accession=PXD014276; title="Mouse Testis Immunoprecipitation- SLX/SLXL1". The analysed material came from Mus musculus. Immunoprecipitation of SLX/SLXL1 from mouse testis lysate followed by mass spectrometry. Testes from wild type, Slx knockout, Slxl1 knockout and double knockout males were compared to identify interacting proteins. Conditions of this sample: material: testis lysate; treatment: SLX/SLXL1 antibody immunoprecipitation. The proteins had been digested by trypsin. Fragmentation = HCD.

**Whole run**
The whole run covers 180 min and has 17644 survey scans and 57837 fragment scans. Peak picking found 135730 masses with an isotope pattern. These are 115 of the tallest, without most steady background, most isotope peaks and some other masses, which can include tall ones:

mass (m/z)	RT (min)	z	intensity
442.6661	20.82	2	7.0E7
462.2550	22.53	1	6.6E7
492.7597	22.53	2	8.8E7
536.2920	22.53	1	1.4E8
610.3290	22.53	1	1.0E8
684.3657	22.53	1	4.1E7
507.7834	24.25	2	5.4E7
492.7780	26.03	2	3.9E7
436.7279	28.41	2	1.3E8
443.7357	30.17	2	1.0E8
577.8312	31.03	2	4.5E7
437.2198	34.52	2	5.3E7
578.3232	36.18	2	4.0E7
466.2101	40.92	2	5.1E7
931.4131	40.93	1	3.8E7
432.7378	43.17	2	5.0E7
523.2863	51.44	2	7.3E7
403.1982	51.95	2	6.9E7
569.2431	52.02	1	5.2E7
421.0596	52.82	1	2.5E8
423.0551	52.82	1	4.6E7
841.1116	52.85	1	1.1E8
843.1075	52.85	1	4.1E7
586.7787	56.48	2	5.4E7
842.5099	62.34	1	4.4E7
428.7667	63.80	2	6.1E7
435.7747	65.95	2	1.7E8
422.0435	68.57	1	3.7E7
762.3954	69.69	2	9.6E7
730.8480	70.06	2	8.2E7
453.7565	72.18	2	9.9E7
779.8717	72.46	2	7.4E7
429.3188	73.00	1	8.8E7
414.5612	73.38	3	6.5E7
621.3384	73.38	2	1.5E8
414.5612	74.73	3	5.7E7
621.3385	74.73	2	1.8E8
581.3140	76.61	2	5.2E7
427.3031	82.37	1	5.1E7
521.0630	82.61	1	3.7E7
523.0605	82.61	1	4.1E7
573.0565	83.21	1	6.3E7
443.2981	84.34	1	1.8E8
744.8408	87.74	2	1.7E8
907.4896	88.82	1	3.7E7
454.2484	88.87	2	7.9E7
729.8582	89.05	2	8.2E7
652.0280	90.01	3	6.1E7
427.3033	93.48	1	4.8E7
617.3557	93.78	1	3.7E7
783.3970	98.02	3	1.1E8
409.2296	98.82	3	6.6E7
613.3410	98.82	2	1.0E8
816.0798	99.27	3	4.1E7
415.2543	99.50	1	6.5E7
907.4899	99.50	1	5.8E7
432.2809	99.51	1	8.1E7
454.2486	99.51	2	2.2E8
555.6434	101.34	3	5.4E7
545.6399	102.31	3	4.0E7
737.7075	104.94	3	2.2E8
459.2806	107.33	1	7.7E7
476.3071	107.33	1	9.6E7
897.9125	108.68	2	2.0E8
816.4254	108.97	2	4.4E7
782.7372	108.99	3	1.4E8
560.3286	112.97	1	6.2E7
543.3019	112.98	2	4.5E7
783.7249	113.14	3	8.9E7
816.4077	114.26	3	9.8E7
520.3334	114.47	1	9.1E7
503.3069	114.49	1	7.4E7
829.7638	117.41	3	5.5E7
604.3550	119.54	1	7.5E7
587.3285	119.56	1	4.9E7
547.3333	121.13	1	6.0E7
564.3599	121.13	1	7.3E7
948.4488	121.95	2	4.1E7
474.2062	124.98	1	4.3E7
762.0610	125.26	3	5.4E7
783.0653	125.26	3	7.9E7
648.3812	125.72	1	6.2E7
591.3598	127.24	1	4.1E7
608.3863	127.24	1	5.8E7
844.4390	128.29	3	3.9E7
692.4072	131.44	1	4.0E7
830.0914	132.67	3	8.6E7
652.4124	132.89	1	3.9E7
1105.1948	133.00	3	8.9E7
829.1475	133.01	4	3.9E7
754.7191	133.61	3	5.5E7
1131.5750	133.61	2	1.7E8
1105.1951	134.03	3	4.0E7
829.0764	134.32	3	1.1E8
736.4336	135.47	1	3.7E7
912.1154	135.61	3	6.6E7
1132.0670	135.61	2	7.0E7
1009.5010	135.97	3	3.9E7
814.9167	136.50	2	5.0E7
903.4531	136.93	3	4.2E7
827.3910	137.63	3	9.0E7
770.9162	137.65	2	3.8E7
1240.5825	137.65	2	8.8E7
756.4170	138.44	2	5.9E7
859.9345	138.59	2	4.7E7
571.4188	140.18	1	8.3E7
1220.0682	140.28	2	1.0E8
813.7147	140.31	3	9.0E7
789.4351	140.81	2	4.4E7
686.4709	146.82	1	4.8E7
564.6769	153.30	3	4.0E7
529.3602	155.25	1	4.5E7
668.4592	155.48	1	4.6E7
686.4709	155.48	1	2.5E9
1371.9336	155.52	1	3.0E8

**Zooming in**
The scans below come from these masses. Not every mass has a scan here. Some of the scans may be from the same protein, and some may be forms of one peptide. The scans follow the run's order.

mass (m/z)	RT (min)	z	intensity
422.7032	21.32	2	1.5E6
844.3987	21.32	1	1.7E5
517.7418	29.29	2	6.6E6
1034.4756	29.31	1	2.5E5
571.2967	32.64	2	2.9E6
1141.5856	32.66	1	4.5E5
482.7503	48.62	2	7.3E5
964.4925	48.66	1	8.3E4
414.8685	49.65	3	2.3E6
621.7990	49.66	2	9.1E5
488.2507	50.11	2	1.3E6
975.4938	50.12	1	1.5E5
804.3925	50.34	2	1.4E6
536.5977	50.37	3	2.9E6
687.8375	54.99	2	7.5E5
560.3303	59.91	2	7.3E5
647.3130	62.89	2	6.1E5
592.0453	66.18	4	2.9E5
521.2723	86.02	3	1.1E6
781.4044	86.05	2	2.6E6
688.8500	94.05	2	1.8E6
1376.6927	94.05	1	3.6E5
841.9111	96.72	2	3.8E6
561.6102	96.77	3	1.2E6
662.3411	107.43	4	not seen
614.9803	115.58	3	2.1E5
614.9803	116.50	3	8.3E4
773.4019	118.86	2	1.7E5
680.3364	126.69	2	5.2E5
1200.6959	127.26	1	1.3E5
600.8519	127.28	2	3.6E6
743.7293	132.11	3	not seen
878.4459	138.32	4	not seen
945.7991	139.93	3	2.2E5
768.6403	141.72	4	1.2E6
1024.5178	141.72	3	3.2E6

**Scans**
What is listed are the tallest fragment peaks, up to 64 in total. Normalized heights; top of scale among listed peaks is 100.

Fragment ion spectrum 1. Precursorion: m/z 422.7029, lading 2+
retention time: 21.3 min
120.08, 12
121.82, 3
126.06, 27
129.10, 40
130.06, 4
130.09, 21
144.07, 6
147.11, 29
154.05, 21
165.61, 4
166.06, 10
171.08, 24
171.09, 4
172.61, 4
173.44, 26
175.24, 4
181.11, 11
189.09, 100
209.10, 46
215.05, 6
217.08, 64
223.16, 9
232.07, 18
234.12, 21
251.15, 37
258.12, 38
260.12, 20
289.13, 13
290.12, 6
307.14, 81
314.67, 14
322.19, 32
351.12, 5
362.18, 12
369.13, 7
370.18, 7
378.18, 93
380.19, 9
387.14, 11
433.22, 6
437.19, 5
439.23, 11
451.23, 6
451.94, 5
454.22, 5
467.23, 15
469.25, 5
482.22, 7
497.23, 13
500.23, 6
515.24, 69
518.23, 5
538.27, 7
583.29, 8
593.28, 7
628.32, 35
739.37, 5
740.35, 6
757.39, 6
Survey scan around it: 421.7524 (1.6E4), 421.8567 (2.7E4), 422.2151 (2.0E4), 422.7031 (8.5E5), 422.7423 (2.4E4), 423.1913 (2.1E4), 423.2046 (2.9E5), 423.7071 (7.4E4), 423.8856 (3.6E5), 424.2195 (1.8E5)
Peptide call: SELHAC(cam)K - firm
Source protein: Pericentrin (Pcnt, P48725)
Peak identities: 189.09 = a2, 378.18 = y3, 307.14 = y2, 515.24 = y4, 217.08 = b2, 209.10 = HA internal, 129.10 = y1-H2O, 258.12 = y4++, 251.15 = LH internal, 628.32 = y5, 322.19 = LHA internal, 147.11 = y1, 130.09 = y1-NH3, 232.07 = AC(cam) internal, 467.23 = b4, 314.67 = y5++, 289.13 = y2-H2O, 497.23 = y4-H2O, 362.18 = ELH-H2O internal, 181.11 = HA-CO internal, 439.23 = a4, 223.16 = LH-CO internal, 380.19 = ELH internal, 370.18 = y6-H2O++, 369.13 = HAC(cam) internal, 482.22 = LHAC(cam) internal, 290.12 = y2-NH3, 451.23 = ELHA internal, 740.35 = y6-NH3

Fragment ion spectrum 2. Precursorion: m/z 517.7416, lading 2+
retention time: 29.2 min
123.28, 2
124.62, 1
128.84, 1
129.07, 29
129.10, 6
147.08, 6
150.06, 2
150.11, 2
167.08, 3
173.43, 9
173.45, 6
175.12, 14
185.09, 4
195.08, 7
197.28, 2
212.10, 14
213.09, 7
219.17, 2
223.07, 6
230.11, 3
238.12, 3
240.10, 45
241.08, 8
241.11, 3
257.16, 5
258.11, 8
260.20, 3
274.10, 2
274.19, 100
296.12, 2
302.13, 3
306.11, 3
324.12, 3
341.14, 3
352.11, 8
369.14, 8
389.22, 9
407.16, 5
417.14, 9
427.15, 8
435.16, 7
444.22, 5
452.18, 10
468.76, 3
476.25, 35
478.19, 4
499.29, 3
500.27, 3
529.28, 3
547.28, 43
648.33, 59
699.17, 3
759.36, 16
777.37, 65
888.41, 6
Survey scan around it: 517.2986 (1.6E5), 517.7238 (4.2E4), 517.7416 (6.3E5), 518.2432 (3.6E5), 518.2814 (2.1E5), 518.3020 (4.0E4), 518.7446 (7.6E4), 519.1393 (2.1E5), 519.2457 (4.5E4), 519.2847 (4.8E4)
Peptide call: EQETASDVR - firm
Source protein: Pericentrin (Pcnt, P48725)
Peak identities: 274.19 = y2, 777.37 = y7, 648.33 = y6, 240.10 = b2-H2O, 547.28 = y5, 476.25 = y4, 759.36 = y7-H2O, 175.12 = y1, 389.22 = y3, 369.14 = b3-H2O, 241.08 = b2-NH3, 258.11 = b2, 888.41 = y8-NH3, 257.16 = y2-NH3, 444.22 = y8-H2O++, 302.13 = ETA internal, 230.11 = a2, 529.28 = y5-H2O, 274.10 = ASD internal

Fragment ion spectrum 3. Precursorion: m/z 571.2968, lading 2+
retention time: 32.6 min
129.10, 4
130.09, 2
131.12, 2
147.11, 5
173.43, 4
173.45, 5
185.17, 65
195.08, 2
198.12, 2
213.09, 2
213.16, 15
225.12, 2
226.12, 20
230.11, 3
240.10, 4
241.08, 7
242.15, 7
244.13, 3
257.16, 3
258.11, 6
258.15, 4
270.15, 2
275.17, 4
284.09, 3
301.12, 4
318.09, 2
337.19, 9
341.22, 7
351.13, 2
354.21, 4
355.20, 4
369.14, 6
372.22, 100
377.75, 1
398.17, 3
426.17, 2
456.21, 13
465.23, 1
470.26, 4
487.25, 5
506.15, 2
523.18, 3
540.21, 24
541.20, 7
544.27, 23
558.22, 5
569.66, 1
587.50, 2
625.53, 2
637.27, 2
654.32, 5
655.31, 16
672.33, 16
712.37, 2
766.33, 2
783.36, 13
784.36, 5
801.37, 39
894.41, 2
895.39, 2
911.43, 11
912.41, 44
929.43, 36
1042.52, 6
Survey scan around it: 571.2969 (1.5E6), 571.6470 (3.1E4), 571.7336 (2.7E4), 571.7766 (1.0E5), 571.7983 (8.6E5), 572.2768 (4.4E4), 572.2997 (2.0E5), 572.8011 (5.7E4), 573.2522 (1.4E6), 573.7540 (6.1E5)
Peptide call: VIQEQGDPQK - firm
Source protein: Pericentrin (Pcnt, P48725)
Peak identities: 372.22 = y3, 185.17 = a2, 912.41 = y8-NH3, 801.37 = y7, 929.43 = y8, 544.27 = y5, 226.12 = PQ internal, 655.31 = y6-NH3, 672.33 = y6, 213.16 = b2, 783.36 = y7-H2O, 456.21 = y8-H2O++, 911.43 = y8-H2O, 341.22 = b3, 242.15 = IQ internal, 258.11 = QE internal, 1042.52 = y9, 654.32 = y6-H2O, 147.11 = y1, 487.25 = y4, 784.36 = y7-NH3, 275.17 = y2, 240.10 = QE-H2O internal, 129.10 = y1-H2O, 301.12 = QGD internal, 354.21 = y3-H2O, 258.15 = y2-NH3, 470.26 = b4, 355.20 = y3-NH3, 230.11 = QE-CO internal, 257.16 = y2-H2O, 398.17 = QGDP internal, 213.09 = DP internal, 130.09 = y1-NH3, 198.12 = PQ-CO internal

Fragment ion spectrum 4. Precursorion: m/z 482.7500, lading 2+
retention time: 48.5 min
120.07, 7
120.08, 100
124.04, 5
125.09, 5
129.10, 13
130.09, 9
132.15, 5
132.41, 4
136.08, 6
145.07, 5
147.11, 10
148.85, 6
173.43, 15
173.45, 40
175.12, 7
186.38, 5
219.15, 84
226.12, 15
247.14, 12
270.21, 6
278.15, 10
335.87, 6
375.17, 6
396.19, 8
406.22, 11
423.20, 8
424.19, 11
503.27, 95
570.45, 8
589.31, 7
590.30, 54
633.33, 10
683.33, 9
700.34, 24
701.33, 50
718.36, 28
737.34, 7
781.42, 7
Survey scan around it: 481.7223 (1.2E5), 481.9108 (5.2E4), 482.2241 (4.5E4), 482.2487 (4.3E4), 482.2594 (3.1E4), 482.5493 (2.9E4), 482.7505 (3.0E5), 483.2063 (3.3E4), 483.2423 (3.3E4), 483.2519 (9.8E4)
Peptide call: FVQSPGAMK - firm
Source protein: Pericentrin (Pcnt, P48725)
Peak identities: 120.08 = Imm-F, 503.27 = y5, 219.15 = a2, 590.30 = y6, 701.33 = y7-NH3, 718.36 = y7, 700.34 = y7-H2O, 226.12 = PGA internal, 129.10 = y1-H2O, 247.14 = b2, 406.22 = y4, 278.15 = y2, 147.11 = y1, 130.09 = y1-NH3

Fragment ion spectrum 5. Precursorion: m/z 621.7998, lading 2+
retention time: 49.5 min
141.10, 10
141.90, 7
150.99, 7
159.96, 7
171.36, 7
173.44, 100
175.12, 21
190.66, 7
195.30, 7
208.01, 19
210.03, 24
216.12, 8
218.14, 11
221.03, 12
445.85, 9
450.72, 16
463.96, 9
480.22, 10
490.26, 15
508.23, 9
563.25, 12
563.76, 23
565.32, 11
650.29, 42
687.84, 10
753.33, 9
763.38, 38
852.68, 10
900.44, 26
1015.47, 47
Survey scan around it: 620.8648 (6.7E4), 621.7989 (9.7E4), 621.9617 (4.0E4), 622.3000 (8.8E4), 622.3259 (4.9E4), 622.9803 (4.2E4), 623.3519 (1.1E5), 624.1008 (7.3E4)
Peptide call: VQDHLC(cam)LSDR - firm
Source protein: Pericentrin (Pcnt, P48725)
Peak identities: 1015.47 = y8, 650.29 = y5, 763.38 = y6, 900.44 = y7, 563.76 = y9-NH3++, 175.12 = y1, 450.72 = y7++, 490.26 = y4, 563.25 = y9-H2O++, 480.22 = b4, 508.23 = y8++, 753.33 = b6

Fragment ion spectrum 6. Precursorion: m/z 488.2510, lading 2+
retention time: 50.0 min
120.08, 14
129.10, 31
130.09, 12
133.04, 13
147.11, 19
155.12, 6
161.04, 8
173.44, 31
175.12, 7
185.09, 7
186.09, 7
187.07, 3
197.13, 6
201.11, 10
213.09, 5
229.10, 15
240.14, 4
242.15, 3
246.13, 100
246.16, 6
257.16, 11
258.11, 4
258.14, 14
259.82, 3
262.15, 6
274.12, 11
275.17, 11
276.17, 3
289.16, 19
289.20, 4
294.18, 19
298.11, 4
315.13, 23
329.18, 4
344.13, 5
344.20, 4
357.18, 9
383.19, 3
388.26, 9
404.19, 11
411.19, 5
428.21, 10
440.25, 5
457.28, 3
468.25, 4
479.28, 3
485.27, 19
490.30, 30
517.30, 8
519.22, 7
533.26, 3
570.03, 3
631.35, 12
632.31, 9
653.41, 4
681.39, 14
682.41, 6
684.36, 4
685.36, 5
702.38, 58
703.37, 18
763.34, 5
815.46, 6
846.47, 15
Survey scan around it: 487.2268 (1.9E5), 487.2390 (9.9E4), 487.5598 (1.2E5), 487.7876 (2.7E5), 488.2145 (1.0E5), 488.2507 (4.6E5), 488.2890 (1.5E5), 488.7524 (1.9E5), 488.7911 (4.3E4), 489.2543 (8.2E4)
Peptide call: C(cam)IANELQK - firm
Source protein: Pericentrin (Pcnt, P48725)
Peak identities: 246.13 = a2, 702.38 = y6, 129.10 = y1-H2O, 315.13 = ANE internal, 147.11 = y1, 258.14 = y2-NH3, 133.04 = a1, 130.09 = y1-NH3, 631.35 = y5, 257.16 = y2-H2O, 275.17 = y2, 274.12 = b2, 428.21 = IANE internal, 357.18 = NEL internal, 388.26 = y3, 517.30 = y4, 815.46 = y7, 685.36 = y6-NH3

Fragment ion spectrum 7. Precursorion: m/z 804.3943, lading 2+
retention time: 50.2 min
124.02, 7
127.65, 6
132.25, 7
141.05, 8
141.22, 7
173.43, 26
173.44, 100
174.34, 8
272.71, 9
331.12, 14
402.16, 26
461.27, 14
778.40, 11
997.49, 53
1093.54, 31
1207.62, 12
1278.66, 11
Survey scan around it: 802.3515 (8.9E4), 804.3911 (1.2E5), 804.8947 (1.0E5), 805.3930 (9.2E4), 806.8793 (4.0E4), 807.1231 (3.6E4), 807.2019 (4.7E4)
Peptide call: DSQALSEVTTDKGEK - good
Source protein: Pericentrin (Pcnt, P48725)
Peak identities: 1093.54 = y10, 402.16 = b4, 331.12 = b3, 461.27 = y4, 778.40 = y7

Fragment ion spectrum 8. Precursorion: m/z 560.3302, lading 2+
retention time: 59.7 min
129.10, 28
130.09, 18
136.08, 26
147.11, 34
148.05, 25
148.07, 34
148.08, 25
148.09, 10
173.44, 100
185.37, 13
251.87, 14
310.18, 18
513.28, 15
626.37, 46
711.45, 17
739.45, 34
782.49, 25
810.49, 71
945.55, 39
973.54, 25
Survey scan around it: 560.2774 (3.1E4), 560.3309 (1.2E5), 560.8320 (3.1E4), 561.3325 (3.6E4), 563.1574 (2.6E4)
Peptide call: RQVELLAYK - firm
Source protein: Pericentrin (Pcnt, P48725)
Peak identities: 810.49 = b7, 626.37 = b5, 945.55 = y8-H2O, 739.45 = b6, 147.11 = y1, 129.10 = y1-H2O, 136.08 = Imm-Y, 973.54 = b8, 782.49 = a7, 310.18 = y2, 130.09 = y1-NH3, 711.45 = a6, 513.28 = b4

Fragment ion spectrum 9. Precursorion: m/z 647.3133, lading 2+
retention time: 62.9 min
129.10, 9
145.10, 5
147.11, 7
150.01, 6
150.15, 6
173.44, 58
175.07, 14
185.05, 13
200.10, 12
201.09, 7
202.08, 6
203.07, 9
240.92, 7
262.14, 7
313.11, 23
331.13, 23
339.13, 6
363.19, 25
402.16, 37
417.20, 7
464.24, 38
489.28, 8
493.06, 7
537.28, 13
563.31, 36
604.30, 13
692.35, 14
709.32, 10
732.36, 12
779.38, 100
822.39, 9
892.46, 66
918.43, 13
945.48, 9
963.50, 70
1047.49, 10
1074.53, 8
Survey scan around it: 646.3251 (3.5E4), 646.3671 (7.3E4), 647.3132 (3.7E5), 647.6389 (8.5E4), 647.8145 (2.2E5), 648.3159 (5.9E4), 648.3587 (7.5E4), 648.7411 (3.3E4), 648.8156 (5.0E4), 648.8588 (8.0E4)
Against scan 7, the neutral mass is about 314.16 Da lighter. Recurring here: that scan's b3 and b4. Shifted by that mass: scan 7's y4 to 147.11 (y1 here), y7 to 464.24 (y4 here), y10 to 779.38 (y7 here).
Peptide call: DSQALSEVTTDK - firm
Source protein: Pericentrin (Pcnt, P48725)
Peak identities: 779.38 = y7, 963.50 = y9, 892.46 = y8, 464.24 = y4, 402.16 = b4, 563.31 = y5, 363.19 = y3, 313.11 = b3-H2O, 331.13 = b3, 175.07 = a2, 692.35 = y6, 185.05 = b2-H2O, 537.28 = y10-H2O++, 200.10 = QA internal, 203.07 = b2, 945.48 = y9-H2O, 129.10 = y1-H2O, 1074.53 = y10-NH3, 147.11 = y1, 417.20 = SEVT internal, 262.14 = y2
Probable second peptide in the scan: KDYSSQIAEGEQDSNLR, 3+, precursor 647.31. Ions: 489.28 = y4, 604.30 = y5, 709.32 = b6, 918.43 = y8

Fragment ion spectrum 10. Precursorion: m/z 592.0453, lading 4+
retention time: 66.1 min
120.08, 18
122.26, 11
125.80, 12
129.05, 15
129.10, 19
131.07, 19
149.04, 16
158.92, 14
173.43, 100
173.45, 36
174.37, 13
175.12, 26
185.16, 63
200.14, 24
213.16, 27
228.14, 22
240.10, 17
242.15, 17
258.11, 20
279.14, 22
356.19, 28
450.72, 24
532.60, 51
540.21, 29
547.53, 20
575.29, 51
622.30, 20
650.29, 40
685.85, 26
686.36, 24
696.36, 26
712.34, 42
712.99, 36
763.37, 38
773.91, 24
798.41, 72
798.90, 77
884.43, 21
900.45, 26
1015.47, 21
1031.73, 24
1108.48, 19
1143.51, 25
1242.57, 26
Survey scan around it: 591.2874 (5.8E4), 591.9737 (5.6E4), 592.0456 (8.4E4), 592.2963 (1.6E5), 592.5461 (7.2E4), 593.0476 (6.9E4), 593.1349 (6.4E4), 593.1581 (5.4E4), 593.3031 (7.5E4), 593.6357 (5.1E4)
Against scan 5, this peptide measures about 1122.57 Da heavier. The peaks in common include that scan's y1, y5, y6, y7, y7++ and y8.
Peptide call: VIQEQGDPQKVQDHLC(cam)LSDR - firm
Source protein: Pericentrin (Pcnt, P48725)
Peak identities: 798.41 = y13++, 185.16 = a2, 532.60 = y13+++, 650.29 = y5, 763.37 = y6, 213.16 = b2, 175.12 = y1, 685.85 = y11++, 900.45 = y7, 1242.57 = y10, 1143.51 = y9, 450.72 = y7++, 884.43 = y15++, 1015.47 = y8

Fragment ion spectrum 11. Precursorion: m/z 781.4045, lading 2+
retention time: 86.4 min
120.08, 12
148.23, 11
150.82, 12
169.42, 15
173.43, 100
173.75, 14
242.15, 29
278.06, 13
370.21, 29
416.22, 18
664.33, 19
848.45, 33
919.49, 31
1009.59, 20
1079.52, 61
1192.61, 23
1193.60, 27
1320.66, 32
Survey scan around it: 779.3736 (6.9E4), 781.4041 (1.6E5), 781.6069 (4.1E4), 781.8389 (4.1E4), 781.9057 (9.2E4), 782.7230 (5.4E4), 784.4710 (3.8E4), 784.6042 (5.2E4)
Peptide call: LQQLC(cam)AALTSTEAR - good
Source protein: Pericentrin (Pcnt, P48725)
Peak identities: 1079.52 = y10, 848.45 = y8, 1320.66 = y12, 919.49 = y9, 242.15 = b2, 370.21 = b3, 1193.60 = y11 M+1, 1192.61 = y11, 664.33 = y6, 416.22 = y8-NH3++

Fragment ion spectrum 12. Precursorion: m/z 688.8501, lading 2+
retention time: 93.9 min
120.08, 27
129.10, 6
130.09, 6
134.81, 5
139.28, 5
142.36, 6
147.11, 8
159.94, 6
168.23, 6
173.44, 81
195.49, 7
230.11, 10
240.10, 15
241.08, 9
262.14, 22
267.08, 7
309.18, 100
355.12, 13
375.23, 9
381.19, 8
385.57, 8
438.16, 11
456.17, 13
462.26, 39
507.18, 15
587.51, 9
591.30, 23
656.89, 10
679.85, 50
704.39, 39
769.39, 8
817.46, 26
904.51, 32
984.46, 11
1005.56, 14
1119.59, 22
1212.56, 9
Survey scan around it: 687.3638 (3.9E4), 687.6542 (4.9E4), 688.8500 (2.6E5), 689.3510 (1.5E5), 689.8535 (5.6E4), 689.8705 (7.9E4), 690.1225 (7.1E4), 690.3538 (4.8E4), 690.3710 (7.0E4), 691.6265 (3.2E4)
Peptide call: QENTSLLESLDK - firm
Source protein: Pericentrin (Pcnt, P48725)
Peak identities: 679.85 = precursor-H2O++, 462.26 = y4, 704.39 = y6, 904.51 = y8, 817.46 = y7, 591.30 = y5, 262.14 = y2, 1119.59 = y10, 240.10 = b2-H2O, 1005.56 = y9, 355.12 = b3-NH3, 456.17 = b4-NH3, 984.46 = b9-H2O, 230.11 = a2, 241.08 = b2-NH3, 1212.56 = b11-H2O, 375.23 = y3, 147.11 = y1, 130.09 = y1-NH3, 129.10 = y1-H2O

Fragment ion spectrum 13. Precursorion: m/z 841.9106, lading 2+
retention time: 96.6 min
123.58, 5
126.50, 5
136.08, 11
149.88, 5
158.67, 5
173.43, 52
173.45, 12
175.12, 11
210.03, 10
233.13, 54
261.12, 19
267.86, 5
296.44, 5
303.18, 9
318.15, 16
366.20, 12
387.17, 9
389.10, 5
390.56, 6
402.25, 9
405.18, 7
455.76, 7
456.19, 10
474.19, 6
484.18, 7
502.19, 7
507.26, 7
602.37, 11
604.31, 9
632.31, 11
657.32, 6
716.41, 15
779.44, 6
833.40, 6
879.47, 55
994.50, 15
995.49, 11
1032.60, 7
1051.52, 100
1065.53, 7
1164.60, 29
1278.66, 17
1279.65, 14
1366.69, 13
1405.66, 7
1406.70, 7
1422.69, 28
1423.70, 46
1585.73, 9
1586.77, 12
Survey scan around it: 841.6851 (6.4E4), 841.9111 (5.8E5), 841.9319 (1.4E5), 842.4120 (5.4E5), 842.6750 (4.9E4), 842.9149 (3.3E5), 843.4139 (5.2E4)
Peptide call: PYGSNLGDYNSLVQR - firm
Source protein: Pericentrin (Pcnt, P48725)
Peak identities: 1051.52 = y9, 879.47 = y7, 233.13 = a2, 1423.70 = y13 M+1, 1164.60 = y10, 1422.69 = y13, 261.12 = b2, 1278.66 = y11, 318.15 = b3, 994.50 = y8, 716.41 = y6, 175.12 = y1, 136.08 = Imm-Y, 602.37 = y5, 632.31 = b6, 387.17 = b4-H2O, 303.18 = y2, 402.25 = y3, 604.31 = a6, 502.19 = b5-NH3, 1405.66 = y13-NH3, 405.18 = b4, 833.40 = precursor-NH3++

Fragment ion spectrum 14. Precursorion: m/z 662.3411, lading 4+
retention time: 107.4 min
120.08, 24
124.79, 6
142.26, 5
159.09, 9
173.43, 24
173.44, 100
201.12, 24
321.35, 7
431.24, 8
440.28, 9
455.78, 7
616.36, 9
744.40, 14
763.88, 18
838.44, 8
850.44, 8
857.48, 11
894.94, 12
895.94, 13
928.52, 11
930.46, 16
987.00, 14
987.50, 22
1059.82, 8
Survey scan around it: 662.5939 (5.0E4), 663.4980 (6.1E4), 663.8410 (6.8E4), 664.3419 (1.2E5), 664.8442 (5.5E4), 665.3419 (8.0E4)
Peptide call: EVFGQLLADQAHGHSQALEALQQR - good
Source protein: Pericentrin (Pcnt, P48725) (or a close relative)
Peak identities: 120.08 = Imm-F, 201.12 = a2, 987.50 = y18++ M+1, 930.46 = y17++, 744.40 = y6, 987.00 = y18++, 894.94 = y16++, 928.52 = y8, 857.48 = y7, 431.24 = y3

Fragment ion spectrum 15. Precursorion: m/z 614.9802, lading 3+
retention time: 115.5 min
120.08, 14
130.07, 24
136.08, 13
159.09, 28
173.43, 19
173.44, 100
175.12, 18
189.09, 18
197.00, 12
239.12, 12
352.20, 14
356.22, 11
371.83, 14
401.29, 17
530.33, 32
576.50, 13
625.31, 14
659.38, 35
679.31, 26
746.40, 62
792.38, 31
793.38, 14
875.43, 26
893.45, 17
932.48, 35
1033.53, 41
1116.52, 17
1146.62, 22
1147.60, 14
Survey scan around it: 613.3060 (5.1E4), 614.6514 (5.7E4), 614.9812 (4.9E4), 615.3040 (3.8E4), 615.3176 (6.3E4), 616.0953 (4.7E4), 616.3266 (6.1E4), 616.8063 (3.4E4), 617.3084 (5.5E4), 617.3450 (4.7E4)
Peptide call: ESLETHLTWSEELLR - firm
Source protein: Pericentrin (Pcnt, P48725)
Peak identities: 746.40 = y6, 1033.53 = y8, 659.38 = y5, 932.48 = y7, 530.33 = y4, 792.38 = b7-H2O, 159.09 = Imm-W, 679.31 = b6-H2O, 1146.62 = y9, 189.09 = a2, 175.12 = y1, 893.45 = b8-H2O, 401.29 = y3, 352.20 = THL internal, 239.12 = TH internal, 356.22 = ELL internal

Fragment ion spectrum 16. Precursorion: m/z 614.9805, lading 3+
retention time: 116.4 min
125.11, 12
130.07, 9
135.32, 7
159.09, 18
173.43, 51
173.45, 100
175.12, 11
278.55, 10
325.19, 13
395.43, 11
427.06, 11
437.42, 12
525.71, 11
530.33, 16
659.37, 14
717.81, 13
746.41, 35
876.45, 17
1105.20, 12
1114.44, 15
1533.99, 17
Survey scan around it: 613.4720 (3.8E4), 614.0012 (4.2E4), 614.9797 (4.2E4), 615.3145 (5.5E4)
The same precursor as scan 15. Shared peaks include that scan's y1, y4, y5 and y6.
Peptide call: ESLETHLTWSEELLR - good
Source protein: Pericentrin (Pcnt, P48725)
Peak identities: 746.41 = y6, 159.09 = Imm-W, 530.33 = y4, 659.37 = y5, 175.12 = y1

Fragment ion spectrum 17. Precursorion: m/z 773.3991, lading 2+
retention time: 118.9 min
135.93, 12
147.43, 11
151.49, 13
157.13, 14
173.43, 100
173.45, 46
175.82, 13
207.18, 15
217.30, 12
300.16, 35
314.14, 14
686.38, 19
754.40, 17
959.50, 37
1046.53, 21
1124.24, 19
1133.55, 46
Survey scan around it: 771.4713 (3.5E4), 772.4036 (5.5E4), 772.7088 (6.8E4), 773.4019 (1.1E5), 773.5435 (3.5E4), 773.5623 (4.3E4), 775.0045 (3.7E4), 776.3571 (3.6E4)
Peptide call: ALDLSSWSSPEVVR - good
Source protein: Pericentrin (Pcnt, P48725)
Peak identities: 1133.55 = y10, 959.50 = y8, 300.16 = b3, 1046.53 = y9, 686.38 = y6, 157.13 = a2, 314.14 = SPE internal

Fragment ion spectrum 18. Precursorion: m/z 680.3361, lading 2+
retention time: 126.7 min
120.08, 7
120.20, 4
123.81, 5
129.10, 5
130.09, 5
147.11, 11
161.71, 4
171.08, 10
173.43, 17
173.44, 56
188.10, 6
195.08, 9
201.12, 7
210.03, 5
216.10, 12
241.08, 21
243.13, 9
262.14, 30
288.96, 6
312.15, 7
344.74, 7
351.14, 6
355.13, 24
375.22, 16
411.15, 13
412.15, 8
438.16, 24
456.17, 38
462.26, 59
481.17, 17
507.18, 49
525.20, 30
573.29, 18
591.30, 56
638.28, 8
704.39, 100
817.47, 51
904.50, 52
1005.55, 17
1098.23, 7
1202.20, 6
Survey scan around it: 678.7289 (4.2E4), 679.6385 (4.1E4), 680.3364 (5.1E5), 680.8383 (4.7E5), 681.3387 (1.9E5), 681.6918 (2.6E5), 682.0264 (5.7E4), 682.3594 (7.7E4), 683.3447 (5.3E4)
Against scan 12, the neutral mass is about 17.03 Da lighter. Recurring here: scan 12's y2, y3, y4, y5, y6, y7, y8 and y9.
Peptide call: (pyro)-QENTSLLESLDK - firm
Source protein: Pericentrin (Pcnt, P48725)
Peak identities: 704.39 = y6, 462.26 = y4, 591.30 = y5, 904.50 = y8, 817.47 = y7, 456.17 = b4, 262.14 = y2, 525.20 = b5-H2O, 438.16 = b4-H2O, 355.13 = b3, 241.08 = b2, 573.29 = y5-H2O, 1005.55 = y9, 375.22 = y3, 216.10 = NT internal, 147.11 = y1, 243.13 = LE internal, 638.28 = b6-H2O, 201.12 = SL internal, 188.10 = NT-CO internal, 130.09 = y1-NH3, 129.10 = y1-H2O

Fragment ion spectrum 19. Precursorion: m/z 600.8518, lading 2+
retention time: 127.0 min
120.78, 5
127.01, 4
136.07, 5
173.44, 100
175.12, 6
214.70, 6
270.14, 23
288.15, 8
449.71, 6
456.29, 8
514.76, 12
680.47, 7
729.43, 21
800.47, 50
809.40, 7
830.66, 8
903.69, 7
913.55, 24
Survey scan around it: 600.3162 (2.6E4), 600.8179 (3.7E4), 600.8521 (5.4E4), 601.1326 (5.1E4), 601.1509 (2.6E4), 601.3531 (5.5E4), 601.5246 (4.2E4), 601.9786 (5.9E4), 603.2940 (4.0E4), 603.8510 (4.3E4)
Peptide call: SSLLAEIQALR - good
Source protein: Pericentrin (Pcnt, P48725)
Peak identities: 800.47 = y7, 913.55 = y8, 270.14 = b3-H2O, 729.43 = y6, 288.15 = b3, 175.12 = y1

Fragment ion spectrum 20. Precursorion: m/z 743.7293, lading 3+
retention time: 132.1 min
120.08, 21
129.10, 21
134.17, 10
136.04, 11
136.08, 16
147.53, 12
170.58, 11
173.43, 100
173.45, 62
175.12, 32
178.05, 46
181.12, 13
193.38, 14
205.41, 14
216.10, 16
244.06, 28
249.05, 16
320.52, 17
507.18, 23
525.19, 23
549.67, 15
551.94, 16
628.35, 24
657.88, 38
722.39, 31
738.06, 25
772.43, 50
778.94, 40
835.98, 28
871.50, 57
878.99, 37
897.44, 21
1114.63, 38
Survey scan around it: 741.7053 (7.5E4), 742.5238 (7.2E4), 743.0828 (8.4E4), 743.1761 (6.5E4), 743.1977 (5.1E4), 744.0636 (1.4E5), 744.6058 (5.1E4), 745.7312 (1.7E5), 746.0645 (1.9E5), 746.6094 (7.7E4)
Peptide call: QENTSLLESLDKVQQEVLR - good
Source protein: Pericentrin (Pcnt, P48725)
Peak identities: 871.50 = y7, 772.43 = y6, 778.94 = y13++, 657.88 = y11++, 1114.63 = y9, 878.99 = y15++, 175.12 = y1, 722.39 = y12++, 738.06 = precursor-NH3+++, 897.44 = b8-H2O

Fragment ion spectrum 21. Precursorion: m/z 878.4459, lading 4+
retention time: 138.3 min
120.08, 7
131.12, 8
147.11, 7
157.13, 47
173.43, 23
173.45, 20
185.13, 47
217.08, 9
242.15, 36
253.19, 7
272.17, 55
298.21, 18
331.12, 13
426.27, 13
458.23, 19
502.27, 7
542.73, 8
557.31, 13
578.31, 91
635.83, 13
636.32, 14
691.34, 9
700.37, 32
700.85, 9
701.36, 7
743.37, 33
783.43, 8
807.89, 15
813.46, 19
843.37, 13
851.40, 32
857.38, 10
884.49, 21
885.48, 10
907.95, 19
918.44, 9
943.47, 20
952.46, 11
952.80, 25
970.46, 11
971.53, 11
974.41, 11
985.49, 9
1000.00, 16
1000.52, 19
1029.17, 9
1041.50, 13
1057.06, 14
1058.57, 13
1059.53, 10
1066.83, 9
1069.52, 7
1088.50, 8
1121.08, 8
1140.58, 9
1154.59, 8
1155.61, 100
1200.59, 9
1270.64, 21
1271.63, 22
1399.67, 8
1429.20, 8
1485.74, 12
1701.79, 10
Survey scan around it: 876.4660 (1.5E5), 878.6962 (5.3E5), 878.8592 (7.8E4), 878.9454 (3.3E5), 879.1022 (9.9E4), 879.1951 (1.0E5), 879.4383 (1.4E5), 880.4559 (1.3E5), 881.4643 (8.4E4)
Peptide call: ALLQMVFDESHQILALSESQDPSSALNKGEPR - firm
Source protein: Pericentrin (Pcnt, P48725)
Peak identities: 1155.61 = y11, 578.31 = y11++, 272.17 = y2, 157.13 = a2, 185.13 = b2, 242.15 = LQ internal, 743.37 = y14++, 851.40 = y16++, 700.37 = y6, 952.80 = y26+++ M+1, 1271.63 = b11, 884.49 = y8, 1270.64 = y12, 943.47 = y18++, 458.23 = y4, 907.95 = y17++, 813.46 = y7, 298.21 = b3, 1000.00 = y19++, 807.89 = y15++, 636.32 = y12++ M+1, 426.27 = b4, 331.12 = SQD internal, 557.31 = b5, 1058.57 = y10, 635.83 = y12++, 1485.74 = y14, 971.53 = y9, 952.46 = y26+++, 1701.79 = y16, 985.49 = y27+++, 691.34 = b12-H2O++, 217.08 = ES internal, 1029.17 = y28+++, 1399.67 = b12, 1121.08 = b20++, 120.08 = Imm-F

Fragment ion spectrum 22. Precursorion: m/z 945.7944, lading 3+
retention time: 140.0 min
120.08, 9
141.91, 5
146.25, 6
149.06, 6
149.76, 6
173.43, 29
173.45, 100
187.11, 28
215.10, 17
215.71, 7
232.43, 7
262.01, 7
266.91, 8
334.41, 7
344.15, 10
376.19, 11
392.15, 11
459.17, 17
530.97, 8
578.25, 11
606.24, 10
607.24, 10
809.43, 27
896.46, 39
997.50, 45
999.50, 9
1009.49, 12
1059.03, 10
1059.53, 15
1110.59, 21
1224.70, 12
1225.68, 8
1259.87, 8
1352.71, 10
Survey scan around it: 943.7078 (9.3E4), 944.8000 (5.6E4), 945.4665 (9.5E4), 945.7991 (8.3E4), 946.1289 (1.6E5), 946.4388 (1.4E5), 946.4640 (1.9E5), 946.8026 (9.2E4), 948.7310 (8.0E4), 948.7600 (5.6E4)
Peptide call: DVEDFIVTSFDSQELLTSPSHELAR - good
Source protein: Pericentrin (Pcnt, P48725)
Peak identities: 997.50 = y9, 896.46 = y8, 187.11 = a2, 809.43 = y7, 1110.59 = y10, 459.17 = b4, 215.10 = b2, 1059.53 = y19++ M+1, 1009.49 = y18++, 392.15 = EDF internal, 376.19 = DFI internal, 578.25 = a5, 1352.71 = y12, 606.24 = b5, 1059.03 = y19++, 344.15 = b3, 120.08 = Imm-F

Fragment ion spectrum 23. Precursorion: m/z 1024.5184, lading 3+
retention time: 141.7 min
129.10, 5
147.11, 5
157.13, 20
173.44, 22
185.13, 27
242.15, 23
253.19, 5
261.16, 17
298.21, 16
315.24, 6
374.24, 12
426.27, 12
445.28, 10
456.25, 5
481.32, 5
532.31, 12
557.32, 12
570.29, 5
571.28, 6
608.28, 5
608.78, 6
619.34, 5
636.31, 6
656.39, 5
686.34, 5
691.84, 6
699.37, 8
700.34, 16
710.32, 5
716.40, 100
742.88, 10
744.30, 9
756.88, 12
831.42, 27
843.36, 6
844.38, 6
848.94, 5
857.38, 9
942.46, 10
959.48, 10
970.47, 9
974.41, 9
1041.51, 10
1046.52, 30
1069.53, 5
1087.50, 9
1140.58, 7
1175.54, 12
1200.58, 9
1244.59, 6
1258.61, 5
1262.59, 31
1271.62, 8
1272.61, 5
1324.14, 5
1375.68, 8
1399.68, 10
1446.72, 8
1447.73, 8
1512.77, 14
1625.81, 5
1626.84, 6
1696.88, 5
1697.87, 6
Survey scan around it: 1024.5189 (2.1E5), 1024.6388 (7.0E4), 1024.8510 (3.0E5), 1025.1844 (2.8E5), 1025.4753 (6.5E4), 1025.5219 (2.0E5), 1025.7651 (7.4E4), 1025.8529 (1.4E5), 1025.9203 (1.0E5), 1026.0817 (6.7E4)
Relative to scan 21, the neutral mass is about 439.22 Da lighter. Shared peaks include that scan's b2, b3, b4, b5, b11 and b12. Shifted by that mass: scan 21's y7 to 374.24 (y3 here), y8 to 445.28 (y4 here), y9 to 532.31 (y5 here), y10 to 619.34 (y6 here), y11 to 716.40 (y7 here).
Peptide call: ALLQMVFDESHQILALSESQDPSSALNK - firm
Source protein: Pericentrin (Pcnt, P48725)
Peak identities: 716.40 = y7, 1262.59 = y12, 1046.52 = y10, 831.42 = y8, 185.13 = b2, 242.15 = LQ internal, 157.13 = a2, 261.16 = y2, 298.21 = b3, 700.34 = b12++, 1512.77 = b13, 557.32 = b5, 1175.54 = y11, 374.24 = y3, 426.27 = b4, 532.31 = y5, 756.88 = b13++, 445.28 = y4, 959.48 = y9, 1399.68 = b12, 942.46 = y9-NH3, 699.37 = y7-NH3, 1375.68 = y13, 1447.73 = y14 M+1, 1446.72 = y14, 1271.62 = b11, 1244.59 = y12-H2O, 1697.87 = b15 M+1, 636.31 = b11++, 691.84 = b12-NH3++, 570.29 = PSSALN internal, 147.11 = y1, 456.25 = PSSAL internal, 1625.81 = b14, 129.10 = y1-H2O, 656.39 = b6, 1696.88 = b15, 619.34 = y6, 848.94 = b15++

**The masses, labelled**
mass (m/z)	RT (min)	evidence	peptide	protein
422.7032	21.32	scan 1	SELHAC(cam)K	Pcnt
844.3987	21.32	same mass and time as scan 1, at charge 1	SELHAC(cam)K	Pcnt
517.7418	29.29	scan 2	EQETASDVR	Pcnt
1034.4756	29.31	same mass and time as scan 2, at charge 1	EQETASDVR	Pcnt
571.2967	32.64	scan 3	VIQEQGDPQK	Pcnt
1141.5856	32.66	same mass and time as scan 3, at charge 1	VIQEQGDPQK	Pcnt
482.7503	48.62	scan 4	FVQSPGAMK	Pcnt
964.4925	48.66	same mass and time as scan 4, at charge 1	FVQSPGAMK	Pcnt
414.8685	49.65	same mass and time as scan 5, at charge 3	VQDHLC(cam)LSDR	Pcnt
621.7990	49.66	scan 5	VQDHLC(cam)LSDR	Pcnt
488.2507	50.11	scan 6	C(cam)IANELQK	Pcnt
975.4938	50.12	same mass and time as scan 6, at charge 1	C(cam)IANELQK	Pcnt
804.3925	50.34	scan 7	DSQALSEVTTDKGEK	Pcnt
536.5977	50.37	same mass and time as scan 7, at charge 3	DSQALSEVTTDKGEK	Pcnt
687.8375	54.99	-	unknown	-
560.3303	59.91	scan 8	RQVELLAYK	Pcnt
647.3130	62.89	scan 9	DSQALSEVTTDK	Pcnt
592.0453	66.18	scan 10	VIQEQGDPQKVQDHLC(cam)LSDR	Pcnt
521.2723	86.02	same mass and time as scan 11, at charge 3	LQQLC(cam)AALTSTEAR	Pcnt
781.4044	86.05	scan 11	LQQLC(cam)AALTSTEAR	Pcnt
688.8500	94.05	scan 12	QENTSLLESLDK	Pcnt
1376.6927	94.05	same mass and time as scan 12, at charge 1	QENTSLLESLDK	Pcnt
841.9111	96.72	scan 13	PYGSNLGDYNSLVQR	Pcnt
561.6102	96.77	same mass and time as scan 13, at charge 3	PYGSNLGDYNSLVQR	Pcnt
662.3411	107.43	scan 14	EVFGQLLADQAHGHSQALEALQQR	Pcnt (or a close relative)
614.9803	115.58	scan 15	ESLETHLTWSEELLR	Pcnt
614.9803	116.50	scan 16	ESLETHLTWSEELLR	Pcnt
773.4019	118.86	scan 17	ALDLSSWSSPEVVR	Pcnt
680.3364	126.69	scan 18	(pyro)-QENTSLLESLDK	Pcnt
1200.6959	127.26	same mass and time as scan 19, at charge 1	SSLLAEIQALR	Pcnt
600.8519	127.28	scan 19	SSLLAEIQALR	Pcnt
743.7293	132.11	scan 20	QENTSLLESLDKVQQEVLR	Pcnt
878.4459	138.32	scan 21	ALLQMVFDESHQILALSESQDPSSALNKGEPR	Pcnt
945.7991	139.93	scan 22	DVEDFIVTSFDSQELLTSPSHELAR	Pcnt
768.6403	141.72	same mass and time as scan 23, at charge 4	ALLQMVFDESHQILALSESQDPSSALNK	Pcnt
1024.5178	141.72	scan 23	ALLQMVFDESHQILALSESQDPSSALNK	Pcnt

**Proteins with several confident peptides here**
- Scans 1, 2, 3, 4, 5, 6, 7, 8, 9, 10, 11, 12, 13, 14, 15, 16, 17, 18, 19, 20, 21, 22 and 23: 21 peptides of Pericentrin (Pcnt, P48725). These scans cover residues 1525-1548, 1852-1865, 1942-1966, 2011-2019, 2030-2061, 2070-2099, 2118-2132, 2136-2166, 2180-2193, 2203-2211, 2217-2224, 2229-2237 and 2252-2277 of its 2898 residues. 1 of the peptides could also come from a close relative.